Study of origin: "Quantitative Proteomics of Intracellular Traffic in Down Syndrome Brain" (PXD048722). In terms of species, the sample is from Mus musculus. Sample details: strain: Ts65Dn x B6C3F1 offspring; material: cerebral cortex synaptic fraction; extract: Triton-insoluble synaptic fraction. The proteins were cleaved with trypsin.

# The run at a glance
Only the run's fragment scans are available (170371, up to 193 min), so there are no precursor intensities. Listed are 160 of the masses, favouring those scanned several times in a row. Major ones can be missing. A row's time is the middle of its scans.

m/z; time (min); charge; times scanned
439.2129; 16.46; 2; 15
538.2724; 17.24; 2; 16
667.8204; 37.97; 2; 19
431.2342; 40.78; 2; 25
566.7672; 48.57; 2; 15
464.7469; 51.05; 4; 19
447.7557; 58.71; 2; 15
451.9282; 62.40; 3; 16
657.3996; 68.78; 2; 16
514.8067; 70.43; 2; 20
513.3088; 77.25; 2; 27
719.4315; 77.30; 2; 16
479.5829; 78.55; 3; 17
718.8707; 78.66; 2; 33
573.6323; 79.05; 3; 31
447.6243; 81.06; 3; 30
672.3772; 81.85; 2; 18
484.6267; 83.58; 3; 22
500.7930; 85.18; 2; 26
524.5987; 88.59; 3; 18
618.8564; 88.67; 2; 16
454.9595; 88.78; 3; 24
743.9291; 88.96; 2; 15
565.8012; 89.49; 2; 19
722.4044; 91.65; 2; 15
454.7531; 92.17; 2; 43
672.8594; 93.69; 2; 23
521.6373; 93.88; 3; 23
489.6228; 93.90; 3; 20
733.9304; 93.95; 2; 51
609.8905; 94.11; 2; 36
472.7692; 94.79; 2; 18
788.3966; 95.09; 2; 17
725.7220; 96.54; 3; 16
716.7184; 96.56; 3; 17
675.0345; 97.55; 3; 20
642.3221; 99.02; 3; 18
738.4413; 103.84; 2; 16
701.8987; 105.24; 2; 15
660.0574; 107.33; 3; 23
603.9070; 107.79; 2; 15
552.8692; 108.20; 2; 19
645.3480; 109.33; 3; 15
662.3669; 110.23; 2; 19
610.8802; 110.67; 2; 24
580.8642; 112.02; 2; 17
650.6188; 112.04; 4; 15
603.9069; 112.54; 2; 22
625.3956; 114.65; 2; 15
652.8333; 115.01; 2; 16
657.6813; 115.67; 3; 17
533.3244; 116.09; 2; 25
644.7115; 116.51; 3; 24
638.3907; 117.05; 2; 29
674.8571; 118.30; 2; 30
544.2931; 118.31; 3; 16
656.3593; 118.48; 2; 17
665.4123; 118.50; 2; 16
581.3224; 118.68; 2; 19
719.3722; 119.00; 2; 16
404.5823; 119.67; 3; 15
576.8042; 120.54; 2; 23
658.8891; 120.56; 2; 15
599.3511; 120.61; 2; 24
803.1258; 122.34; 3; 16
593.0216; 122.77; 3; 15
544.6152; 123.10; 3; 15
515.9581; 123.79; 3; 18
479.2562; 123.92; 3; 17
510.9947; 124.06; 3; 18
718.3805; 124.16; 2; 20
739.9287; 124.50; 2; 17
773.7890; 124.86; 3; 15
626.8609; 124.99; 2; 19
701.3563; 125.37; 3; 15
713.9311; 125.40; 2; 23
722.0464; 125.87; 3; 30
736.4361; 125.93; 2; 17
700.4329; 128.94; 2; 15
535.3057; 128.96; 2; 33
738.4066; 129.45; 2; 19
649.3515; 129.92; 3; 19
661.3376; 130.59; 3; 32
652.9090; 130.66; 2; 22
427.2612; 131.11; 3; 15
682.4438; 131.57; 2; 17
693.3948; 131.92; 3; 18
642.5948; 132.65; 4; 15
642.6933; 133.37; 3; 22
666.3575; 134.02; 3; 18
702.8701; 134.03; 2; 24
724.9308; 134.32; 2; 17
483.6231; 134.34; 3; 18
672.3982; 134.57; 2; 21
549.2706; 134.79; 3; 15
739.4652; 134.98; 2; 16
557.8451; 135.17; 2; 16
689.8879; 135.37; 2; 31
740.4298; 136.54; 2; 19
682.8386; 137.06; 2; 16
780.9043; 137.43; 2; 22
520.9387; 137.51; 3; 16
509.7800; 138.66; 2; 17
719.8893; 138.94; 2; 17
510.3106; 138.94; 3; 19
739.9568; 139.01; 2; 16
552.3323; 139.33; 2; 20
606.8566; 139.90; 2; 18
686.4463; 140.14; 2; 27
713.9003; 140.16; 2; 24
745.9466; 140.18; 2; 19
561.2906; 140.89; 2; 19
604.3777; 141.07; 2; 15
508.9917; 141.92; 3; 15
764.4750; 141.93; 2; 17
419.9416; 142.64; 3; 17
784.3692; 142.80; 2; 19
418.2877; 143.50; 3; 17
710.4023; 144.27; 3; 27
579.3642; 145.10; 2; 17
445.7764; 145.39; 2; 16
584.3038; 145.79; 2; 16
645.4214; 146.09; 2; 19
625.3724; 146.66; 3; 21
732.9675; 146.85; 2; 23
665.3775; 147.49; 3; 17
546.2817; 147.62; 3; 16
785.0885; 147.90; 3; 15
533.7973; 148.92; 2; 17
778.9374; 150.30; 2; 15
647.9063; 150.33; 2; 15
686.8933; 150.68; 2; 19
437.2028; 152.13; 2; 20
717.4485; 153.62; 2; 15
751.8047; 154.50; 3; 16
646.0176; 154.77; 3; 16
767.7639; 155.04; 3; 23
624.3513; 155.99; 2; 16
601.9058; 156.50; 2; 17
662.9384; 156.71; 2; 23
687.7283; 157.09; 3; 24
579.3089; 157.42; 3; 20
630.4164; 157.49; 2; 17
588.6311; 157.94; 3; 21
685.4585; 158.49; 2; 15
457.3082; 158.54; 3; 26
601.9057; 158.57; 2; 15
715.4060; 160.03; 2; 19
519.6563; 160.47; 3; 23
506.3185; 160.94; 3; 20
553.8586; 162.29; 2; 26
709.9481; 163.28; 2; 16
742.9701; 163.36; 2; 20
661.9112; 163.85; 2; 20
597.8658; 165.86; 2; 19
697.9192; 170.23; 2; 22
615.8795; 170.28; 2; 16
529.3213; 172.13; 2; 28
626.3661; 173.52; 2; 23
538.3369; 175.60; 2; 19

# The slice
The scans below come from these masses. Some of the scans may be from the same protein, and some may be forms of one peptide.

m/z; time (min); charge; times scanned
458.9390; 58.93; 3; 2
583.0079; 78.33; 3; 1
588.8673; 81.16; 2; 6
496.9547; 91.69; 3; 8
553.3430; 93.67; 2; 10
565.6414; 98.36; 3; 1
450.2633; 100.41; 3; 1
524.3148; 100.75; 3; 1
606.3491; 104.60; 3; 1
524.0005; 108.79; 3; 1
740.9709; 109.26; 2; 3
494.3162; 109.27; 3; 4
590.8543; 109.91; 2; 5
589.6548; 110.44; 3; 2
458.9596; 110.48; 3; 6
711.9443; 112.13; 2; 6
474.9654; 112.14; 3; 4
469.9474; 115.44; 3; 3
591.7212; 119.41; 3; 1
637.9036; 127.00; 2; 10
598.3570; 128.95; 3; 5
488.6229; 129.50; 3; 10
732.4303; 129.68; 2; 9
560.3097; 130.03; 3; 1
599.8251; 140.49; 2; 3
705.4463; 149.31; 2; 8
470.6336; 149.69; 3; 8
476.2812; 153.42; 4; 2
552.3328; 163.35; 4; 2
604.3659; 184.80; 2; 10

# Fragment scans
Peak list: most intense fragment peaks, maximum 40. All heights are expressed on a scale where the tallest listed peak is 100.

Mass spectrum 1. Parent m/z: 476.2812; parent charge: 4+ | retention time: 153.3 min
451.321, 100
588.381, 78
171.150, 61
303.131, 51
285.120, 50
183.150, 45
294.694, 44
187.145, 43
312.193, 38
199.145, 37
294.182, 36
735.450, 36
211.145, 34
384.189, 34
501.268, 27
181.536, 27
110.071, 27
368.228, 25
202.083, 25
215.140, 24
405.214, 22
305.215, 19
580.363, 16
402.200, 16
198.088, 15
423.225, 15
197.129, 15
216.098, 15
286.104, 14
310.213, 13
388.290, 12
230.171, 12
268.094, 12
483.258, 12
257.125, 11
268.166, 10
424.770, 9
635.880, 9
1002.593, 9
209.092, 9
Assignment: VVSNTIEPLTLFHK[+304.2071], 0.99
From: Microtubule-associated protein 1A (Map1a, Q9QYR6)
Interpreted peaks:
m/z 110.071: immonium H
m/z 171.150: a2
m/z 183.150: internal PL-CO
m/z 187.145: internal TI-CO
m/z 197.129: internal TI-H2O
m/z 198.088: internal NT-H2O
m/z 199.145: b2
m/z 202.083: internal SN
m/z 211.145: internal PL
m/z 215.140: internal TI
m/z 216.098: internal NT
m/z 268.166: b3-H2O
m/z 285.120: internal SNT-H2O
m/z 294.182: internal PLT-H2O
m/z 294.694: y2++
m/z 303.131: internal SNT
m/z 305.215: whole tag
m/z 312.193: internal PLT
m/z 368.228: y3++
m/z 402.200: internal VSNT
m/z 424.770: y4++
m/z 451.321: y1
m/z 483.258: b5-H2O
m/z 501.268: b5
m/z 580.363: y7++
m/z 588.381: y2
m/z 635.880: y8-H2O++
m/z 735.450: y3

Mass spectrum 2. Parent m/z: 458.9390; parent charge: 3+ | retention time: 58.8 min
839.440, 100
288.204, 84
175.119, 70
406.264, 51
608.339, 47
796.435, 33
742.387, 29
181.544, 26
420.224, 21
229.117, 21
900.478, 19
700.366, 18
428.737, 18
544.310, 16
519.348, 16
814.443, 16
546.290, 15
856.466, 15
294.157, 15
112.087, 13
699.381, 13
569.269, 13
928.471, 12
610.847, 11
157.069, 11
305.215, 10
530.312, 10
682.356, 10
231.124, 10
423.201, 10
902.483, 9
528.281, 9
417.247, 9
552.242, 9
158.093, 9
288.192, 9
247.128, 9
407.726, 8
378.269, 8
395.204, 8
Assignment: [+304.2071]-TIPGREELR, 0.99
From: Disks large-associated protein 3 (Dlgap3, Q6PFD5)
Interpreted peaks:
m/z 112.087: immonium R-NH3
m/z 158.093: y1-NH3
m/z 175.119: y1
m/z 288.204: y2
m/z 305.215: whole tag
m/z 378.269: a1
m/z 406.264: b1
m/z 417.247: y3
m/z 420.224: y7-NH3++
m/z 428.737: y7++
m/z 519.348: b2
m/z 528.281: y4-H2O
m/z 544.310: b7++
m/z 546.290: y4
m/z 569.269: internal PGREE
m/z 682.356: internal PGREEL
m/z 742.387: y6-NH3
m/z 839.440: y7-NH3
m/z 856.466: y7

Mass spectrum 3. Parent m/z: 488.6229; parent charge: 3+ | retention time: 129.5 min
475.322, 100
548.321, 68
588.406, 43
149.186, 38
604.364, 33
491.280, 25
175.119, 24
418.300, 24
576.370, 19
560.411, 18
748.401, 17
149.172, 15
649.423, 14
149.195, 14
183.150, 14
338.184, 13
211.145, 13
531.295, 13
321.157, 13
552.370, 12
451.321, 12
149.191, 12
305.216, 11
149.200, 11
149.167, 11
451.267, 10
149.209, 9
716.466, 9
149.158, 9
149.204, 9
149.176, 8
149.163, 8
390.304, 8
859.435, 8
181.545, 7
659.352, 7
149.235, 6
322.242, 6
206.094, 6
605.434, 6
Assignment: [+304.2071]-LGIQAEPLYR, 0.99
From: Microtubule-associated protein 1A (Map1a, Q9QYR6)
Interpreted peaks:
m/z 175.119: y1
m/z 183.150: internal PL-CO
m/z 211.145: internal PL
m/z 305.216: whole tag
m/z 321.157: y2-NH3
m/z 338.184: y2
m/z 390.304: a1
m/z 418.300: b1
m/z 451.267: y3
m/z 475.322: b2
m/z 531.295: y4-NH3
m/z 548.321: y4
m/z 560.411: a3
m/z 588.406: b3
m/z 659.352: y5-H2O
m/z 716.466: b4
m/z 748.401: y6
m/z 859.435: y7-NH3

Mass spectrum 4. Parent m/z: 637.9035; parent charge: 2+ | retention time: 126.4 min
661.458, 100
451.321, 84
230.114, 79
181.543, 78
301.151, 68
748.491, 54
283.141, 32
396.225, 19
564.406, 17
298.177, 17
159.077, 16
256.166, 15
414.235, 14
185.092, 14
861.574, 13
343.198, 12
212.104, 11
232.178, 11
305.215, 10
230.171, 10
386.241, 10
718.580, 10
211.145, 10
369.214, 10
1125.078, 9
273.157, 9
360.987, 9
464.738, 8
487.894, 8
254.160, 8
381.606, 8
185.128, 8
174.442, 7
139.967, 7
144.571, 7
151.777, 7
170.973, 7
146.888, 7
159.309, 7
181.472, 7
Assignment: SAAALLSPIK[+304.2071], 0.99
From: 480-kDa ankyrinG (Ank3, W6PPR4)
Interpreted peaks:
m/z 159.077: b2
m/z 185.092: internal SP
m/z 185.128: internal AL
m/z 211.145: internal PI
m/z 212.104: b3-H2O
m/z 230.114: b3
m/z 256.166: internal AAL
m/z 273.157: a4
m/z 283.141: b4-H2O
m/z 298.177: internal LSP
m/z 301.151: b4
m/z 305.215: whole tag
m/z 386.241: a5
m/z 396.225: b5-H2O
m/z 414.235: b5
m/z 451.321: y1
m/z 564.406: y2
m/z 661.458: y3
m/z 748.491: y4
m/z 861.574: y5

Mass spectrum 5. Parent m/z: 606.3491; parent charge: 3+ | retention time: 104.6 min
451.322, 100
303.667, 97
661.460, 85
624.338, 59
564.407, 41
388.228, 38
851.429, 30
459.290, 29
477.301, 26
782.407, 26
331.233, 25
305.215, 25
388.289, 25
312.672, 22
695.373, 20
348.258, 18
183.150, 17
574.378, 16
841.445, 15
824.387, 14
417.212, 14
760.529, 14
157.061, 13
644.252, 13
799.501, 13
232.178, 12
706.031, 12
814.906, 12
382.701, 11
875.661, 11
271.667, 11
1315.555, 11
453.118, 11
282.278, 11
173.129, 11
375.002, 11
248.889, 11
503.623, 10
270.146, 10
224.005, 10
Assignment: [+304.2071]-ATM[+15.9949]ASSLSSPLK[+304.2071], 0.99
From: 480-kDa ankyrinG (Ank3, W6PPR4)
Interpreted peaks:
m/z 305.215: whole tag
m/z 331.233: y3++
m/z 348.258: a1
m/z 451.322: y1
m/z 459.290: b2-H2O
m/z 477.301: b2
m/z 564.407: y2
m/z 624.338: b3
m/z 661.460: y3
m/z 695.373: b4
m/z 782.407: b5
m/z 851.429: b6-H2O

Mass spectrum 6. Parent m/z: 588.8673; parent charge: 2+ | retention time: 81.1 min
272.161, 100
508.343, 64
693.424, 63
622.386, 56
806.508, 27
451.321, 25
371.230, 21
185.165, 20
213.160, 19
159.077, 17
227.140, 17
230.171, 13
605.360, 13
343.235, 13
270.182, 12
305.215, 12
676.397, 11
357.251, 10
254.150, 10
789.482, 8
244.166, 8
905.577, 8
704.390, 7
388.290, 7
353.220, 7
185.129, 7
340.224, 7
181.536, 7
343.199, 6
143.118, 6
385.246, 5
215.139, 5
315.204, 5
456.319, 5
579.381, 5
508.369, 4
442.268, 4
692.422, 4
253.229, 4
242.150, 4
Assignment: TGIVLANGK[+304.2071], 0.99
From: Microtubule-associated protein 1A (Map1a, Q9QYR6)
Interpreted peaks:
m/z 159.077: b2
m/z 185.129: internal LA
m/z 185.165: internal IV-CO
m/z 213.160: internal IV
m/z 244.166: a3
m/z 254.150: b3-H2O
m/z 270.182: internal GIV
m/z 272.161: b3
m/z 305.215: whole tag
m/z 343.235: a4
m/z 353.220: b4-H2O
m/z 371.230: b4
m/z 451.321: y1
m/z 508.343: y2
m/z 605.360: y3-NH3
m/z 622.386: y3
m/z 676.397: y4-NH3
m/z 693.424: y4
m/z 789.482: y5-NH3
m/z 806.508: y5
m/z 905.577: y6

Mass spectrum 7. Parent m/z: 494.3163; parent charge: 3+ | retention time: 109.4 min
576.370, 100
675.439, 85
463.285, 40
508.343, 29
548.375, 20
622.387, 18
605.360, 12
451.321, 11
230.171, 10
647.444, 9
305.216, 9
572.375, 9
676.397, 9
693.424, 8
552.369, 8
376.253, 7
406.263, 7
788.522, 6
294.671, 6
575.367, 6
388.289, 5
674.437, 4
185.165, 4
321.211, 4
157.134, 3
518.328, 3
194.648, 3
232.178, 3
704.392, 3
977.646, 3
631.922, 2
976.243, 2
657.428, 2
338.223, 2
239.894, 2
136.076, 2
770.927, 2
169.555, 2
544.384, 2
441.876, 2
Against scan 6, the neutral mass is about 304.21 Da heavier. Shared peaks include that scan's y1, y2, y3 and y4. Moved by the same mass: scan 6's b2 to 463.285, b3 to 576.370, b4 to 675.439.
Assignment: [+304.2071]-TGIVLANGK[+304.2071], 0.99
From: Microtubule-associated protein 1A (Map1a, Q9QYR6)
Interpreted peaks:
m/z 305.216: whole tag
m/z 406.263: b1
m/z 451.321: y1
m/z 463.285: b2
m/z 508.343: y2
m/z 548.375: a3
m/z 576.370: b3
m/z 605.360: y3-NH3
m/z 622.387: y3
m/z 647.444: a4
m/z 657.428: b4-H2O
m/z 675.439: b4
m/z 676.397: y4-NH3
m/z 693.424: y4
m/z 788.522: b5

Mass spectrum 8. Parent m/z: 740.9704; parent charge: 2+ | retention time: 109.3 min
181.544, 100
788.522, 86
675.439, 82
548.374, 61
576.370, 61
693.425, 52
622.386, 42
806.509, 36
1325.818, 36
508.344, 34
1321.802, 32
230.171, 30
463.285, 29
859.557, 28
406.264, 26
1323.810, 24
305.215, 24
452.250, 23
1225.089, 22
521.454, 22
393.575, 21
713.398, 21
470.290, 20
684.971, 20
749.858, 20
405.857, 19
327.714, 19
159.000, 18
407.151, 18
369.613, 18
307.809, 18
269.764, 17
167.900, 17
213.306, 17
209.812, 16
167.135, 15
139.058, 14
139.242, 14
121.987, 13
The same neutral mass as scan 7, at another charge and at about the same time. The peaks in common include that scan's b1, b2, b3, b4, b5, y2, y3 and y4.
Assignment: [+304.2071]-TGIVLANGK[+304.2071], 0.99
From: Microtubule-associated protein 1A (Map1a, Q9QYR6)
Interpreted peaks:
m/z 305.215: whole tag
m/z 406.264: b1
m/z 463.285: b2
m/z 508.344: y2
m/z 548.374: a3
m/z 576.370: b3
m/z 622.386: y3
m/z 675.439: b4
m/z 693.425: y4
m/z 788.522: b5
m/z 806.509: y5
m/z 859.557: b6

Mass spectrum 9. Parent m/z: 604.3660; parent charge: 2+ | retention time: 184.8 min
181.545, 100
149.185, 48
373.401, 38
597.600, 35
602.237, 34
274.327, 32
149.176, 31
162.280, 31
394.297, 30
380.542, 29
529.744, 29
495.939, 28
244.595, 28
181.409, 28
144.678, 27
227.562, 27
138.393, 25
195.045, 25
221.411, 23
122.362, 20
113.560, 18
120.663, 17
Assignment: no confident match

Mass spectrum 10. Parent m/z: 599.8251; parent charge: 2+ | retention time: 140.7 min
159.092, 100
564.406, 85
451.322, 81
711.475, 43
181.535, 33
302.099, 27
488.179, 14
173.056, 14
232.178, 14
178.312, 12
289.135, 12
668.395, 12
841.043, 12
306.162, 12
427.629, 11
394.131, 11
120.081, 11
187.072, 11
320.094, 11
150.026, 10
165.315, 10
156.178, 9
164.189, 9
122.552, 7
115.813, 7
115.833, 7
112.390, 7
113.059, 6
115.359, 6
Assignment: DGEWFIK[+304.2071], 0.98
From: Disks large-associated protein 3 (Dlgap3, Q6PFD5)
Interpreted peaks:
m/z 120.081: immonium F
m/z 159.092: immonium W
m/z 173.056: b2
m/z 187.072: internal GE
m/z 302.099: b3
m/z 451.322: y1
m/z 488.179: b4
m/z 564.406: y2
m/z 711.475: y3

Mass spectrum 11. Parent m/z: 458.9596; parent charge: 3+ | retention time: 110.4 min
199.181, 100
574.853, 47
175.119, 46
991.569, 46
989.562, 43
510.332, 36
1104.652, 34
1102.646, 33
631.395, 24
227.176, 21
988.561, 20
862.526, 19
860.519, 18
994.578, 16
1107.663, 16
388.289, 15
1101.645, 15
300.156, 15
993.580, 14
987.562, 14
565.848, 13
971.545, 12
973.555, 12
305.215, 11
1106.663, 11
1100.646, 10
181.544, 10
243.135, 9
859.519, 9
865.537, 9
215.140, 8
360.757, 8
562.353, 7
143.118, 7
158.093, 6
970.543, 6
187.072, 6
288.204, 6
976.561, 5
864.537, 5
Assignment: ILEGLEK[+304.2071]LR, 0.99
From: Microtubule-associated protein 1A (Map1a, Q9QYR6)
Interpreted peaks:
m/z 158.093: y1-NH3
m/z 175.119: y1
m/z 187.072: internal EG
m/z 199.181: a2
m/z 215.140: internal LE-CO
m/z 227.176: b2
m/z 243.135: internal LE
m/z 288.204: y2
m/z 300.156: internal LEG
m/z 305.215: whole tag
m/z 360.757: y3++
m/z 510.332: y6++
m/z 562.353: internal EK[+304.2071]
m/z 565.848: y7-H2O++
m/z 574.853: y7++
m/z 631.395: y8++

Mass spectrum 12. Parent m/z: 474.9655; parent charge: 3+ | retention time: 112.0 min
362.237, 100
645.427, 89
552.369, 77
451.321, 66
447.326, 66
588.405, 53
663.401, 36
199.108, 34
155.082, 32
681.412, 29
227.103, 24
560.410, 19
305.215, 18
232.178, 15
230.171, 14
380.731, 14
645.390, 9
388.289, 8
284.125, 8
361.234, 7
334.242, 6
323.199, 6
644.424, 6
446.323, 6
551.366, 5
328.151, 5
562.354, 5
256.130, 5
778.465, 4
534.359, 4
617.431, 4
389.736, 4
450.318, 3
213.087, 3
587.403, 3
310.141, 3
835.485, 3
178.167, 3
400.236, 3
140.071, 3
Assignment: [+304.2071]-GLLGPETK[+304.2071], 0.99
From: Disks large-associated protein 3 (Dlgap3, Q6PFD5)
Interpreted peaks:
m/z 155.082: internal GP
m/z 199.108: internal PE-CO
m/z 227.103: internal PE
m/z 284.125: internal GPE
m/z 305.215: whole tag
m/z 310.141: internal PET-H2O
m/z 328.151: internal PET
m/z 334.242: a1
m/z 362.237: b1
m/z 380.731: y4-H2O++
m/z 389.736: y4++
m/z 447.326: a2
m/z 451.321: y1
m/z 534.359: y2-H2O
m/z 552.369: y2
m/z 560.410: a3
m/z 588.405: b3
m/z 617.431: a4
m/z 645.427: b4
m/z 663.401: y3-H2O
m/z 681.412: y3
m/z 778.465: y4
m/z 835.485: y5

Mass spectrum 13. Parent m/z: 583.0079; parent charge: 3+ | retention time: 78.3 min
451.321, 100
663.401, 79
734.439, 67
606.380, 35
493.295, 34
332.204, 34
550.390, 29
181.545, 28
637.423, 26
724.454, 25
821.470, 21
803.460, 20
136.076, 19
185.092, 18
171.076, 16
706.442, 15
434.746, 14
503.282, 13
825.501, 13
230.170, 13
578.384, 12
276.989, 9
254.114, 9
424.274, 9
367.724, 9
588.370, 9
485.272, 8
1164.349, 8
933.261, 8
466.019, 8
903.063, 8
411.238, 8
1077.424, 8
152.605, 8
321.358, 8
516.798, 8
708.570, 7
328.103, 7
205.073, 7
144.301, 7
Assignment: [+304.2071]-STLGASTTSSVK[+304.2071], 0.99
From: 480-kDa ankyrinG (Ank3, W6PPR4)
Interpreted peaks:
m/z 451.321: y1
m/z 493.295: b2
m/z 550.390: y2
m/z 578.384: a3
m/z 588.370: b3-H2O
m/z 606.380: b3
m/z 637.423: y3
m/z 663.401: b4
m/z 706.442: y4-H2O
m/z 724.454: y4
m/z 734.439: b5
m/z 803.460: b6-H2O
m/z 821.470: b6
m/z 825.501: y5

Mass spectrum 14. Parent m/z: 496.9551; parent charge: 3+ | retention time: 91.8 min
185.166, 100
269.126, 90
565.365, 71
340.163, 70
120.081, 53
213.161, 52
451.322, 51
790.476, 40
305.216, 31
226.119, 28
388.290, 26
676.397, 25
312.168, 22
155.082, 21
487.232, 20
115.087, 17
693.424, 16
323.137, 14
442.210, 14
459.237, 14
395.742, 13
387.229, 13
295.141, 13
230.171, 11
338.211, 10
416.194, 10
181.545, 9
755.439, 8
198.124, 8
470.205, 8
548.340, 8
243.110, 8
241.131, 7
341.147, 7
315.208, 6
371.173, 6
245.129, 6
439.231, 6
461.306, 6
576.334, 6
Assignment: VLFPGNAPQNK[+304.2071], 0.99
From: Microtubule-associated protein 1A (Map1a, Q9QYR6)
Interpreted peaks:
m/z 120.081: immonium F
m/z 155.082: internal PG
m/z 185.166: a2
m/z 198.124: internal PQ-CO
m/z 213.161: b2
m/z 226.119: internal PQ
m/z 243.110: internal QN
m/z 245.129: internal FP
m/z 269.126: internal PGN
m/z 305.216: whole tag
m/z 340.163: internal PQN
m/z 387.229: y4-NH3++
m/z 395.742: y4++
m/z 416.194: internal FPGN
m/z 451.322: y1
m/z 548.340: y2-NH3
m/z 565.365: y2
m/z 676.397: y3-NH3
m/z 693.424: y3
m/z 790.476: y4

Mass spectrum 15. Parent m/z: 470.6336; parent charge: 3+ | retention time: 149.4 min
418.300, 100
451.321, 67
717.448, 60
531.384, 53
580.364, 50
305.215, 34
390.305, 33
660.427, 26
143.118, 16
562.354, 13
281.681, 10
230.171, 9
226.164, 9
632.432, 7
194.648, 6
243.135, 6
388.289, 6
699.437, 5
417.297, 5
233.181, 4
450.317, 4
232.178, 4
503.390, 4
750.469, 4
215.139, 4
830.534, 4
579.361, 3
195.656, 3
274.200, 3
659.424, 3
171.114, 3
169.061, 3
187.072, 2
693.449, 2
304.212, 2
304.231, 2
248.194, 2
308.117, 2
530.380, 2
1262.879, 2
Assignment: [+304.2071]-ILEGLEK[+304.2071], 0.98
From: Microtubule-associated protein 1A (Map1a, Q9QYR6) (or a close relative)
Interpreted peaks:
m/z 143.118: internal GL-CO
m/z 169.061: internal EG-H2O
m/z 171.114: internal GL
m/z 187.072: internal EG
m/z 215.139: internal LE-CO
m/z 226.164: y1++
m/z 243.135: internal LE
m/z 281.681: y2-H2O++
m/z 305.215: whole tag
m/z 390.305: a1
m/z 418.300: b1
m/z 451.321: y1
m/z 503.390: a2
m/z 531.384: b2
m/z 562.354: y2-H2O
m/z 580.364: y2
m/z 632.432: a3
m/z 660.427: b3
m/z 693.449: y3
m/z 699.437: b4-H2O
m/z 717.448: b4
m/z 750.469: y4
m/z 830.534: b5

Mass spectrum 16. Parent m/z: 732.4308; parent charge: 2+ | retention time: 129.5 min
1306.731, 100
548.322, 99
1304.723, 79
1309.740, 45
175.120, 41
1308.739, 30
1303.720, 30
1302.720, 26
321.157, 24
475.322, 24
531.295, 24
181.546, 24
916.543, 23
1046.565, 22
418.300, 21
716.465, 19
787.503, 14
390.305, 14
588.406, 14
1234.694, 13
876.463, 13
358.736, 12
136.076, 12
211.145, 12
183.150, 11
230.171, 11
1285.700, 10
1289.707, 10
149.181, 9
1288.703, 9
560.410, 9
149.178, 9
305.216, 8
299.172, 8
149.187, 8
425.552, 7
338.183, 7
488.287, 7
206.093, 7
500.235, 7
Same neutral mass as scan 3, at another charge and at about the same time. Shared peaks include scan 3's b1, b2, b3, b4, y1, y2 and y4.
Assignment: [+304.2071]-LGIQAEPLYR, 0.99
From: Microtubule-associated protein 1A (Map1a, Q9QYR6)
Interpreted peaks:
m/z 136.076: immonium Y
m/z 175.120: y1
m/z 183.150: internal PL-CO
m/z 211.145: internal PL
m/z 299.172: internal GIQ
m/z 305.216: whole tag
m/z 321.157: y2-NH3
m/z 338.183: y2
m/z 390.305: a1
m/z 418.300: b1
m/z 475.322: b2
m/z 531.295: y4-NH3
m/z 548.322: y4
m/z 560.410: a3
m/z 588.406: b3
m/z 716.465: b4
m/z 787.503: b5
m/z 876.463: y7
m/z 916.543: b6
m/z 1046.565: y9

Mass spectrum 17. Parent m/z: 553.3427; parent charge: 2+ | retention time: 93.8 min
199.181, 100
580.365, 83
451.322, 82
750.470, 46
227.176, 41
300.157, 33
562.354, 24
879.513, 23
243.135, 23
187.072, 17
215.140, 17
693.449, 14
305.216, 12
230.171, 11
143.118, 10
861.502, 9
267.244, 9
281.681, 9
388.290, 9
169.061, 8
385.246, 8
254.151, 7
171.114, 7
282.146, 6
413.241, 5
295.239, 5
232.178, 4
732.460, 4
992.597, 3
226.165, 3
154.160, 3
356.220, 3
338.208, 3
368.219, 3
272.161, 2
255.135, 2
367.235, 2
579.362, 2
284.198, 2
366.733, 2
Relative to scan 15, the neutral mass is about 304.21 Da lighter. The peaks in common include scan 15's y1, y2, y3 and y4. Shifted by that mass: that scan's b2 to 227.176, b3 to 356.220, b4 to 413.241.
Assignment: ILEGLEK[+304.2071], 0.98
From: Microtubule-associated protein 1A (Map1a, Q9QYR6) (or a close relative)
Interpreted peaks:
m/z 143.118: internal GL-CO
m/z 169.061: internal EG-H2O
m/z 171.114: internal GL
m/z 187.072: internal EG
m/z 199.181: a2
m/z 215.140: internal LE-CO
m/z 227.176: b2
m/z 243.135: internal LE
m/z 282.146: internal LEG-H2O
m/z 300.157: internal LEG
m/z 305.216: whole tag
m/z 338.208: b3-H2O
m/z 356.220: b3
m/z 366.733: y4-H2O++
m/z 385.246: a4
m/z 413.241: b4
m/z 451.322: y1
m/z 562.354: y2-H2O
m/z 580.365: y2
m/z 693.449: y3
m/z 732.460: y4-H2O
m/z 750.470: y4
m/z 861.502: y5-H2O
m/z 879.513: y5
m/z 992.597: y6

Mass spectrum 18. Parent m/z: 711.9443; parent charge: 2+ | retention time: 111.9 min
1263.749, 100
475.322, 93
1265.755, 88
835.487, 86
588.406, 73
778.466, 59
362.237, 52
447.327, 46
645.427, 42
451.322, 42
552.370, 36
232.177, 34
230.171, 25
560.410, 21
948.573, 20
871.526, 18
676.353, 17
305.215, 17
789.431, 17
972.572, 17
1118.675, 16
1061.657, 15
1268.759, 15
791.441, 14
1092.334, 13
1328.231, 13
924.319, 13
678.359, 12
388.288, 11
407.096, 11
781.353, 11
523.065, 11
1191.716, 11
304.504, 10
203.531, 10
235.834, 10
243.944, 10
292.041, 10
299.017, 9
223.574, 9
Same neutral mass as scan 12, at another charge and at about the same time. The peaks in common include scan 12's b1, b3, b4, y1, y2, y4 and y5.
Assignment: [+304.2071]-GLLGPETK[+304.2071], 0.99
From: Disks large-associated protein 3 (Dlgap3, Q6PFD5)
Interpreted peaks:
m/z 305.215: whole tag
m/z 362.237: b1
m/z 447.327: a2
m/z 451.322: y1
m/z 475.322: b2
m/z 552.370: y2
m/z 560.410: a3
m/z 588.406: b3
m/z 645.427: b4
m/z 778.466: y4
m/z 835.487: y5
m/z 871.526: b6
m/z 948.573: y6
m/z 972.572: b7
m/z 1061.657: y7

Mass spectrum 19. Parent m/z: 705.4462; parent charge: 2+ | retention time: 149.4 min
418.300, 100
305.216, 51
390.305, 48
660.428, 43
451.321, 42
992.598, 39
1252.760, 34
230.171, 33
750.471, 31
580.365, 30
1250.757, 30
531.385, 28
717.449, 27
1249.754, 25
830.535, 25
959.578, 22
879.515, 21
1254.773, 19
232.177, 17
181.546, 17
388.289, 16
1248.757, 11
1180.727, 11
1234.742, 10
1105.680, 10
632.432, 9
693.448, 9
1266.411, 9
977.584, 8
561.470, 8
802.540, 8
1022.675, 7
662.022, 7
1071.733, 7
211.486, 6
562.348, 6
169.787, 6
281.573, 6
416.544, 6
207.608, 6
Same neutral mass as scan 15, in a different charge state and at about the same time. The peaks in common include scan 15's b2, b3, b4, b5, y1, y2, y3 and y4.
Assignment: [+304.2071]-ILEGLEK[+304.2071], 0.98
From: Microtubule-associated protein 1A (Map1a, Q9QYR6) (or a close relative)
Interpreted peaks:
m/z 305.216: whole tag
m/z 390.305: a1
m/z 418.300: b1
m/z 451.321: y1
m/z 531.385: b2
m/z 580.365: y2
m/z 632.432: a3
m/z 660.428: b3
m/z 693.448: y3
m/z 717.449: b4
m/z 750.471: y4
m/z 802.540: a5
m/z 830.535: b5
m/z 879.515: y5
m/z 959.578: b6
m/z 992.598: y6

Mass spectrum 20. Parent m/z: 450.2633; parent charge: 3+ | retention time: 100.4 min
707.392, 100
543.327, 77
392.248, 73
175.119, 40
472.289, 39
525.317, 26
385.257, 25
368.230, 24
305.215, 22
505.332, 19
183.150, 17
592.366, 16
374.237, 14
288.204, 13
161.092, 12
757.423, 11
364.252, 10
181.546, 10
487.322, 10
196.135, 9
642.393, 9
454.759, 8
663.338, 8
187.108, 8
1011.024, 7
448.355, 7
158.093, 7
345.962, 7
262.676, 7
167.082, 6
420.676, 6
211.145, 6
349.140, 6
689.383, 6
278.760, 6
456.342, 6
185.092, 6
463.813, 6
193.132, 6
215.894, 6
Assignment: [+304.2071]-SISDVASPIR, 0.99
From: 480-kDa ankyrinG (Ank3, W6PPR4)
Interpreted peaks:
m/z 158.093: y1-NH3
m/z 167.082: internal SP-H2O
m/z 175.119: y1
m/z 183.150: internal PI-CO
m/z 185.092: internal SP
m/z 193.132: y3++
m/z 211.145: internal PI
m/z 288.204: y2
m/z 305.215: whole tag
m/z 364.252: a1
m/z 368.230: y3-NH3
m/z 385.257: y3
m/z 392.248: b1
m/z 472.289: y4
m/z 487.322: b2-H2O
m/z 505.332: b2
m/z 525.317: y5-H2O
m/z 543.327: y5
m/z 592.366: b3
m/z 642.393: y6
m/z 689.383: b4-H2O
m/z 707.392: b4
m/z 757.423: y7

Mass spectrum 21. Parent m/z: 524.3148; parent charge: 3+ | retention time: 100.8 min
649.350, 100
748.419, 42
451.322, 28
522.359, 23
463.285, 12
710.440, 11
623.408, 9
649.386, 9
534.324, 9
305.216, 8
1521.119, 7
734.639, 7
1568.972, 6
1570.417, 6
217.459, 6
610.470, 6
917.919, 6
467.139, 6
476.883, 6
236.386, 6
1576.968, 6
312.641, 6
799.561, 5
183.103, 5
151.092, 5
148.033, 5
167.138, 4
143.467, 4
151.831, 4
Assignment: [+304.2071]-SAADVISTAK[+304.2071], 0.99
From: 480-kDa ankyrinG (Ank3, W6PPR4)
Interpreted peaks:
m/z 305.216: whole tag
m/z 451.322: y1
m/z 463.285: b2
m/z 522.359: y2
m/z 534.324: b3
m/z 623.408: y3
m/z 649.350: b4
m/z 710.440: y4
m/z 748.419: b5

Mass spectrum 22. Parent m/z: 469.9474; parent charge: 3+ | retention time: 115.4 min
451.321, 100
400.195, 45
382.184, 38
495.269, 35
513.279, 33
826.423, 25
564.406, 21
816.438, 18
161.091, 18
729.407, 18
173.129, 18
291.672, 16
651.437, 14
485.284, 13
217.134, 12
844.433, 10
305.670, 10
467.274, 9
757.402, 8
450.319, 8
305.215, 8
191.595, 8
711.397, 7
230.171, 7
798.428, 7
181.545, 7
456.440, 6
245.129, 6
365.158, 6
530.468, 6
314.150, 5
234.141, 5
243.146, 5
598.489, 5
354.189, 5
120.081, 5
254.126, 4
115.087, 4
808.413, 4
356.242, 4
Assignment: ENRLPFSIK[+304.2071], 0.99
From: 480-kDa ankyrinG (Ank3, W6PPR4)
Interpreted peaks:
m/z 120.081: immonium F
m/z 191.595: b3-H2O++
m/z 217.134: internal PF-CO
m/z 245.129: internal PF
m/z 305.215: whole tag
m/z 305.670: b5++
m/z 382.184: b3-H2O
m/z 400.195: b3
m/z 451.321: y1
m/z 485.284: a4
m/z 495.269: b4-H2O
m/z 513.279: b4
m/z 564.406: y2
m/z 651.437: y3
m/z 729.407: a6
m/z 757.402: b6
m/z 816.438: a7
m/z 826.423: b7-H2O
m/z 844.433: b7

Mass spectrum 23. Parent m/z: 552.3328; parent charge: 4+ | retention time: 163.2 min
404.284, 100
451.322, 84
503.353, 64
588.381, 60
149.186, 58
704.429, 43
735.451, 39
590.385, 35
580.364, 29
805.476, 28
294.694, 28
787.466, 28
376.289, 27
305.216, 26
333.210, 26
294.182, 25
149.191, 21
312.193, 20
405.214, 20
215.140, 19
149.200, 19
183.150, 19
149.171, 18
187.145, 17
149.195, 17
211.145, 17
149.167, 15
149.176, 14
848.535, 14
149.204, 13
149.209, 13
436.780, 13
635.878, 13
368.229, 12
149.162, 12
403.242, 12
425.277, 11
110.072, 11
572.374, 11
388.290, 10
Relative to scan 1, this peptide measures about 304.21 Da heavier. Shared peaks include scan 1's y1, y2, y2++, y3, y3++ and y7++. Moved by the same mass: scan 1's b2 to 503.353, b5 to 805.476.
Assignment: [+304.2071]-VVSNTIEPLTLFHK[+304.2071], 0.99
From: Microtubule-associated protein 1A (Map1a, Q9QYR6)
Interpreted peaks:
m/z 110.072: immonium H
m/z 183.150: internal PL-CO
m/z 187.145: internal TI-CO
m/z 211.145: internal PL
m/z 215.140: internal TI
m/z 294.182: internal PLT-H2O
m/z 294.694: y2++
m/z 305.216: whole tag
m/z 312.193: internal PLT
m/z 368.229: y3++
m/z 376.289: a1
m/z 404.284: b1
m/z 425.277: internal PLTL
m/z 451.322: y1
m/z 503.353: b2
m/z 572.374: b3-H2O
m/z 580.364: y7++
m/z 588.381: y2
m/z 590.385: b3
m/z 635.878: y8-H2O++
m/z 704.429: b4
m/z 735.451: y3
m/z 787.466: b5-H2O
m/z 805.476: b5
m/z 848.535: y4

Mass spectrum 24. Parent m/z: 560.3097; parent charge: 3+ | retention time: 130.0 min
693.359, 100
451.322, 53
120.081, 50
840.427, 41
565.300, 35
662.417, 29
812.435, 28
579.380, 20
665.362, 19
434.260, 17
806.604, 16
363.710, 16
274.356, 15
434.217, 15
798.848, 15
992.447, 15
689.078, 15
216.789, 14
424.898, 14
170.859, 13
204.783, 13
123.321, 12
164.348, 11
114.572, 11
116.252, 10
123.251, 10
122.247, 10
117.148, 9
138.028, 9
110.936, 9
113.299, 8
Assignment: [+304.2071]-EMQFLM[+15.9949]QK[+304.2071], 0.99
From: Microtubule-associated protein 1A (Map1a, Q9QYR6)
Interpreted peaks:
m/z 120.081: immonium F
m/z 363.710: y3++
m/z 434.260: b1
m/z 451.322: y1
m/z 565.300: b2
m/z 579.380: y2
m/z 662.417: y3-CH4SO
m/z 665.362: a3
m/z 693.359: b3
m/z 812.435: a4
m/z 840.427: b4

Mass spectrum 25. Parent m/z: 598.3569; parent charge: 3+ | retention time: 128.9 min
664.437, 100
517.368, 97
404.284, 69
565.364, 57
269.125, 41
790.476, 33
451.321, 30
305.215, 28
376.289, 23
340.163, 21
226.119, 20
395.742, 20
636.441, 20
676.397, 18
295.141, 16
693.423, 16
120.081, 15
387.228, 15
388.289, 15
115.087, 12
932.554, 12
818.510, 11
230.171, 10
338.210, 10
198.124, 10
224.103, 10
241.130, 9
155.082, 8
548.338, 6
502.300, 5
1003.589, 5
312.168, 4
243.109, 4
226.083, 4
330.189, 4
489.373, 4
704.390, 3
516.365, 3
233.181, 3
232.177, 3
Compared with scan 14, the neutral mass is about 304.21 Da heavier. Shared peaks include scan 14's y1, y2, y3, y4 and y4++. Shifted by that mass: that scan's b2 to 517.368.
Assignment: [+304.2071]-VLFPGNAPQNK[+304.2071], 0.99
From: Microtubule-associated protein 1A (Map1a, Q9QYR6)
Interpreted peaks:
m/z 120.081: immonium F
m/z 155.082: internal PG
m/z 198.124: internal PQ-CO
m/z 226.119: internal PQ
m/z 243.109: internal QN
m/z 269.125: internal PGN
m/z 305.215: whole tag
m/z 340.163: internal PQN
m/z 376.289: a1
m/z 387.228: y4-NH3++
m/z 395.742: y4++
m/z 404.284: b1
m/z 451.321: y1
m/z 489.373: a2
m/z 517.368: b2
m/z 548.338: y2-NH3
m/z 565.364: y2
m/z 636.441: a3
m/z 664.437: b3
m/z 676.397: y3-NH3
m/z 693.423: y3
m/z 790.476: y4
m/z 818.510: b5
m/z 932.554: b6
m/z 1003.589: b7

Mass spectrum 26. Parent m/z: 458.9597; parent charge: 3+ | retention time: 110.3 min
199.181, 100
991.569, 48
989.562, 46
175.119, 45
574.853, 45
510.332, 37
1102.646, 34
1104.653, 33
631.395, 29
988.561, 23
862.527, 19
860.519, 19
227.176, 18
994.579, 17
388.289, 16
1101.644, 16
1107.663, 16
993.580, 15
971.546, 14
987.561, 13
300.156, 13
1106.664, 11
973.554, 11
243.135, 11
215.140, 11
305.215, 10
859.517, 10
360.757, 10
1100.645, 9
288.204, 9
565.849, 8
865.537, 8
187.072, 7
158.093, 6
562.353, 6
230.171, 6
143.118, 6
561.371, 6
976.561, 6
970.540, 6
Same precursor as scan 11 and at about the same time. Recurring here: that scan's b2, y1, y2, y3++, y6++, y7++ and y8++.
Assignment: ILEGLEK[+304.2071]LR, 0.99
From: Microtubule-associated protein 1A (Map1a, Q9QYR6)
Interpreted peaks:
m/z 158.093: y1-NH3
m/z 175.119: y1
m/z 199.181: a2
m/z 227.176: b2
m/z 288.204: y2
m/z 300.156: internal LEG
m/z 305.215: whole tag
m/z 360.757: y3++
m/z 510.332: y6++
m/z 565.849: y7-H2O++
m/z 574.853: y7++
m/z 631.395: y8++

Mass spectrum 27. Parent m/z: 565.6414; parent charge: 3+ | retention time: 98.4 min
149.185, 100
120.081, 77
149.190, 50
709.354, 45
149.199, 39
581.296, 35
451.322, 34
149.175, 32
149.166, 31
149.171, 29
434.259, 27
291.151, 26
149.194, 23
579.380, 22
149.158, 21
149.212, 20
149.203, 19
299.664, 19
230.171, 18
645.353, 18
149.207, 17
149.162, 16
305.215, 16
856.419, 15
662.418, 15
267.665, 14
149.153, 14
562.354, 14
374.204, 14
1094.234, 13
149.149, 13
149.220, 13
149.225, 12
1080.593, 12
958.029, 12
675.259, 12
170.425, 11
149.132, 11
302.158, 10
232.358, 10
Compared with scan 24, this peptide measures about 16.00 Da heavier. Recurring here: that scan's b1, y1 and y2. Moved by the same mass: scan 24's b2 to 581.296, b3 to 709.354, b4 to 856.419.
Assignment: [+304.2071]-EM[+15.9949]QFLM[+15.9949]QK[+304.2071], 0.99
From: Microtubule-associated protein 1A (Map1a, Q9QYR6)
Interpreted peaks:
m/z 120.081: immonium F
m/z 305.215: whole tag
m/z 434.259: b1
m/z 451.322: y1
m/z 562.354: y2-NH3
m/z 579.380: y2
m/z 581.296: b2
m/z 645.353: b3-CH4SO
m/z 662.418: y3-CH4SO
m/z 709.354: b3
m/z 856.419: b4

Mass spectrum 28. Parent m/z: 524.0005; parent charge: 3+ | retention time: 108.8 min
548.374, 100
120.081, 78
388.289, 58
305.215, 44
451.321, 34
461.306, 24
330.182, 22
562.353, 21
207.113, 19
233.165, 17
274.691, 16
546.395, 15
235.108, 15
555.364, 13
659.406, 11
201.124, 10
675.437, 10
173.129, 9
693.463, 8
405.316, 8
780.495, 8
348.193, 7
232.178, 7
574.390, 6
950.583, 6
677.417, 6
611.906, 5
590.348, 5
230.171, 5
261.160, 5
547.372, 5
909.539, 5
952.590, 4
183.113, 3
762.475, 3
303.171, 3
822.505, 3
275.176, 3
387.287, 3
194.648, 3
Assignment: LSFLK[+304.2071]EPK[+304.2071], 0.99
From: 480-kDa ankyrinG (Ank3, W6PPR4)
Interpreted peaks:
m/z 120.081: immonium F
m/z 173.129: a2
m/z 183.113: b2-H2O
m/z 201.124: b2
m/z 207.113: internal SF-CO
m/z 233.165: internal FL-CO
m/z 235.108: internal SF
m/z 261.160: internal FL
m/z 274.691: y2++
m/z 305.215: whole tag
m/z 330.182: b3-H2O
m/z 348.193: b3
m/z 451.321: y1
m/z 546.395: internal LK[+304.2071]
m/z 548.374: y2
m/z 555.364: y4++
m/z 562.353: internal K[+304.2071]E
m/z 611.906: y5++
m/z 659.406: y3-H2O
m/z 675.437: internal LK[+304.2071]E
m/z 677.417: y3
m/z 693.463: internal FLK[+304.2071]
m/z 780.495: internal SFLK[+304.2071]
m/z 822.505: internal FLK[+304.2071]E

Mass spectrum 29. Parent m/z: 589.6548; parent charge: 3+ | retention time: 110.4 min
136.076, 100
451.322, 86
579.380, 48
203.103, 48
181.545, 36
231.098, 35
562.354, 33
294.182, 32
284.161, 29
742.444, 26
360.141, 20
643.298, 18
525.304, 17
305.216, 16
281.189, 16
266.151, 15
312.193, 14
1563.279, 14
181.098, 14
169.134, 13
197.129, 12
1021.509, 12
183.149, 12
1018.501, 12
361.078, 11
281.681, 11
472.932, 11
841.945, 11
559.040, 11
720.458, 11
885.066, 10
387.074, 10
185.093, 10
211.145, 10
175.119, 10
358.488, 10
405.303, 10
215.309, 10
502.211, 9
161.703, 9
Assignment: TEEPVSPLTAYQK[+304.2071], 0.99
From: 480-kDa ankyrinG (Ank3, W6PPR4)
Interpreted peaks:
m/z 136.076: immonium Y
m/z 169.134: internal PV-CO
m/z 183.149: internal PL-CO
m/z 185.093: internal SP
m/z 197.129: internal PV
m/z 203.103: a2
m/z 211.145: internal PL
m/z 231.098: b2
m/z 266.151: internal PVS-H2O
m/z 281.681: y2-NH3++
m/z 284.161: internal PVS
m/z 294.182: internal PLT-H2O
m/z 305.216: whole tag
m/z 312.193: internal PLT
m/z 360.141: b3
m/z 451.322: y1
m/z 562.354: y2-NH3
m/z 579.380: y2
m/z 643.298: b6
m/z 742.444: y3

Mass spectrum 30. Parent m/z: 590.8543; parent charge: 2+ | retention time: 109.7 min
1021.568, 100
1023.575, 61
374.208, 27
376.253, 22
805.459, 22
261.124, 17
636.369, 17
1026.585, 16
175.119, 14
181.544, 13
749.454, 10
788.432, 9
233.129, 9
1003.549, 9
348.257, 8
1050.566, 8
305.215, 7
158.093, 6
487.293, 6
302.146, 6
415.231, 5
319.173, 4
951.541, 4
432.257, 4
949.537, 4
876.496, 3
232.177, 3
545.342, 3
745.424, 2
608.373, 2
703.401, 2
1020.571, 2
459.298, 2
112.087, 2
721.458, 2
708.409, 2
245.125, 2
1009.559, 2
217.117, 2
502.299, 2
Assignment: [+304.2071]-APYLLGSR, 0.99
From: Disks large-associated protein 3 (Dlgap3, Q6PFD5)
Interpreted peaks:
m/z 112.087: immonium R-NH3
m/z 158.093: y1-NH3
m/z 175.119: y1
m/z 245.125: y2-NH3
m/z 302.146: y3-NH3
m/z 305.215: whole tag
m/z 319.173: y3
m/z 348.257: a1
m/z 374.208: internal PYL
m/z 376.253: b1
m/z 415.231: y4-NH3
m/z 432.257: y4
m/z 487.293: internal PYLL
m/z 545.342: y5
m/z 608.373: a3
m/z 636.369: b3
m/z 708.409: y6
m/z 721.458: a4
m/z 749.454: b4
m/z 788.432: y7-NH3
m/z 805.459: y7

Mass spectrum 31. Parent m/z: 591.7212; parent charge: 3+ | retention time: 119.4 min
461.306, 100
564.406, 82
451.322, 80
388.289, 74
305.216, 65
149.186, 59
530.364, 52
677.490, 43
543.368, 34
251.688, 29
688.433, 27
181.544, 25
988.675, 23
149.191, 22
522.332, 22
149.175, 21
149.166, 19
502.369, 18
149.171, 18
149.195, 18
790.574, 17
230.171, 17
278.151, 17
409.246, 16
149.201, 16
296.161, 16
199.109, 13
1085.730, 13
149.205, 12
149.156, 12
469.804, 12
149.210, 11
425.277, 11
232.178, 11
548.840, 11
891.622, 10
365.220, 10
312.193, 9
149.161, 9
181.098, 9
Assignment: ASPK[+304.2071]PPTLIIK[+304.2071], 0.99
From: Disks large-associated protein 3 (Dlgap3, Q6PFD5)
Interpreted peaks:
m/z 278.151: internal PPT-H2O
m/z 296.161: internal PPT
m/z 305.216: whole tag
m/z 312.193: internal PTL
m/z 409.246: internal PPTL
m/z 425.277: internal PTLI
m/z 451.322: y1
m/z 522.332: internal PPTLI
m/z 543.368: y7++
m/z 548.840: b8++
m/z 564.406: y2
m/z 677.490: y3
m/z 688.433: b4
m/z 790.574: y4
m/z 891.622: y5
m/z 988.675: y6
m/z 1085.730: y7

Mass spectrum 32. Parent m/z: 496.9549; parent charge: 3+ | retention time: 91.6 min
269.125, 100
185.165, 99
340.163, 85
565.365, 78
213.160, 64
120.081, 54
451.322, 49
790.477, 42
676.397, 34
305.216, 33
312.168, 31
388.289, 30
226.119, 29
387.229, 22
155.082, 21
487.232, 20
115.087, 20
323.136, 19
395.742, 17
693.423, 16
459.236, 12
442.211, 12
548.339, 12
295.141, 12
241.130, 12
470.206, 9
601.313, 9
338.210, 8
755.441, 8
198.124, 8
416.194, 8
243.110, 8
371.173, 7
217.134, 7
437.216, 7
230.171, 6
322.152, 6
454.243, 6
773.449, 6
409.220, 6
Same precursor as scan 14 and at about the same time. The peaks in common include scan 14's b2, y1, y2, y3, y4 and y4++.
Assignment: VLFPGNAPQNK[+304.2071], 0.99
From: Microtubule-associated protein 1A (Map1a, Q9QYR6)
Interpreted peaks:
m/z 120.081: immonium F
m/z 155.082: internal PG
m/z 185.165: a2
m/z 198.124: internal PQ-CO
m/z 213.160: b2
m/z 226.119: internal PQ
m/z 243.110: internal QN
m/z 269.125: internal PGN
m/z 305.216: whole tag
m/z 340.163: internal PQN
m/z 387.229: y4-NH3++
m/z 395.742: y4++
m/z 416.194: internal FPGN
m/z 437.216: internal PGNAP
m/z 451.322: y1
m/z 548.339: y2-NH3
m/z 565.365: y2
m/z 676.397: y3-NH3
m/z 693.423: y3
m/z 773.449: y4-NH3
m/z 790.477: y4

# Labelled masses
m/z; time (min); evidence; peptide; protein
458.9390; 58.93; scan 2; [+304.2071]-TIPGREELR; Dlgap3
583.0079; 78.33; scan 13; [+304.2071]-STLGASTTSSVK[+304.2071]; Ank3
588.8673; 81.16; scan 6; TGIVLANGK[+304.2071]; Map1a
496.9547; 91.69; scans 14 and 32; VLFPGNAPQNK[+304.2071]; Map1a
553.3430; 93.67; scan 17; ILEGLEK[+304.2071]; Map1a (or a close relative)
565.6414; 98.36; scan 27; [+304.2071]-EM[+15.9949]QFLM[+15.9949]QK[+304.2071]; Map1a
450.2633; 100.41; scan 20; [+304.2071]-SISDVASPIR; Ank3
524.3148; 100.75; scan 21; [+304.2071]-SAADVISTAK[+304.2071]; Ank3
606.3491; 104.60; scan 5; [+304.2071]-ATM[+15.9949]ASSLSSPLK[+304.2071]; Ank3
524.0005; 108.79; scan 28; LSFLK[+304.2071]EPK[+304.2071]; Ank3
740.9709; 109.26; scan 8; [+304.2071]-TGIVLANGK[+304.2071]; Map1a
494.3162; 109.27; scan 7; [+304.2071]-TGIVLANGK[+304.2071]; Map1a
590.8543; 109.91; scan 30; [+304.2071]-APYLLGSR; Dlgap3
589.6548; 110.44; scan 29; TEEPVSPLTAYQK[+304.2071]; Ank3
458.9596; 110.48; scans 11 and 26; ILEGLEK[+304.2071]LR; Map1a
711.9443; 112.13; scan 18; [+304.2071]-GLLGPETK[+304.2071]; Dlgap3
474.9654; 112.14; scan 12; [+304.2071]-GLLGPETK[+304.2071]; Dlgap3
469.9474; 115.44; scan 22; ENRLPFSIK[+304.2071]; Ank3
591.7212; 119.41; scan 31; ASPK[+304.2071]PPTLIIK[+304.2071]; Dlgap3
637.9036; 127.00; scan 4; SAAALLSPIK[+304.2071]; Ank3
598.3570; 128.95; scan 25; [+304.2071]-VLFPGNAPQNK[+304.2071]; Map1a
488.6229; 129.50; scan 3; [+304.2071]-LGIQAEPLYR; Map1a
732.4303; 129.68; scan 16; [+304.2071]-LGIQAEPLYR; Map1a
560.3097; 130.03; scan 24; [+304.2071]-EMQFLM[+15.9949]QK[+304.2071]; Map1a
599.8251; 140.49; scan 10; DGEWFIK[+304.2071]; Dlgap3
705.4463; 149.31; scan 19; [+304.2071]-ILEGLEK[+304.2071]; Map1a (or a close relative)
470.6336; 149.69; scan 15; [+304.2071]-ILEGLEK[+304.2071]; Map1a (or a close relative)
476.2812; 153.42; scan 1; VVSNTIEPLTLFHK[+304.2071]; Map1a
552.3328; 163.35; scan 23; [+304.2071]-VVSNTIEPLTLFHK[+304.2071]; Map1a
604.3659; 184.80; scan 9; unknown; -

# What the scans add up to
- Scans 1, 3, 6, 7, 8, 11, 14, 15, 16, 17, 19, 23, 24, 25, 26, 27 and 32: 7 peptides of Microtubule-associated protein 1A (Map1a, Q9QYR6). These scans cover residues 169-192, 211-218, 227-235 and 265-284 of its 2776 residues. 1 of the peptides could also come from a close relative.
- Scans 2, 10, 12, 18, 30 and 31: 5 peptides of Disks large-associated protein 3 (Dlgap3, Q6PFD5). These scans cover residues 31-38, 350-357, 602-621 and 792-798 of its 977 residues.
- Scans 4, 5, 13, 20, 21, 22, 28 and 29: 8 peptides of 480-kDa ankyrinG (Ank3, W6PPR4). These scans cover residues 1392-1400, 1412-1419, 1550-1571, 1683-1704, 1847-1856 and 4249-4261 of its 4332 residues.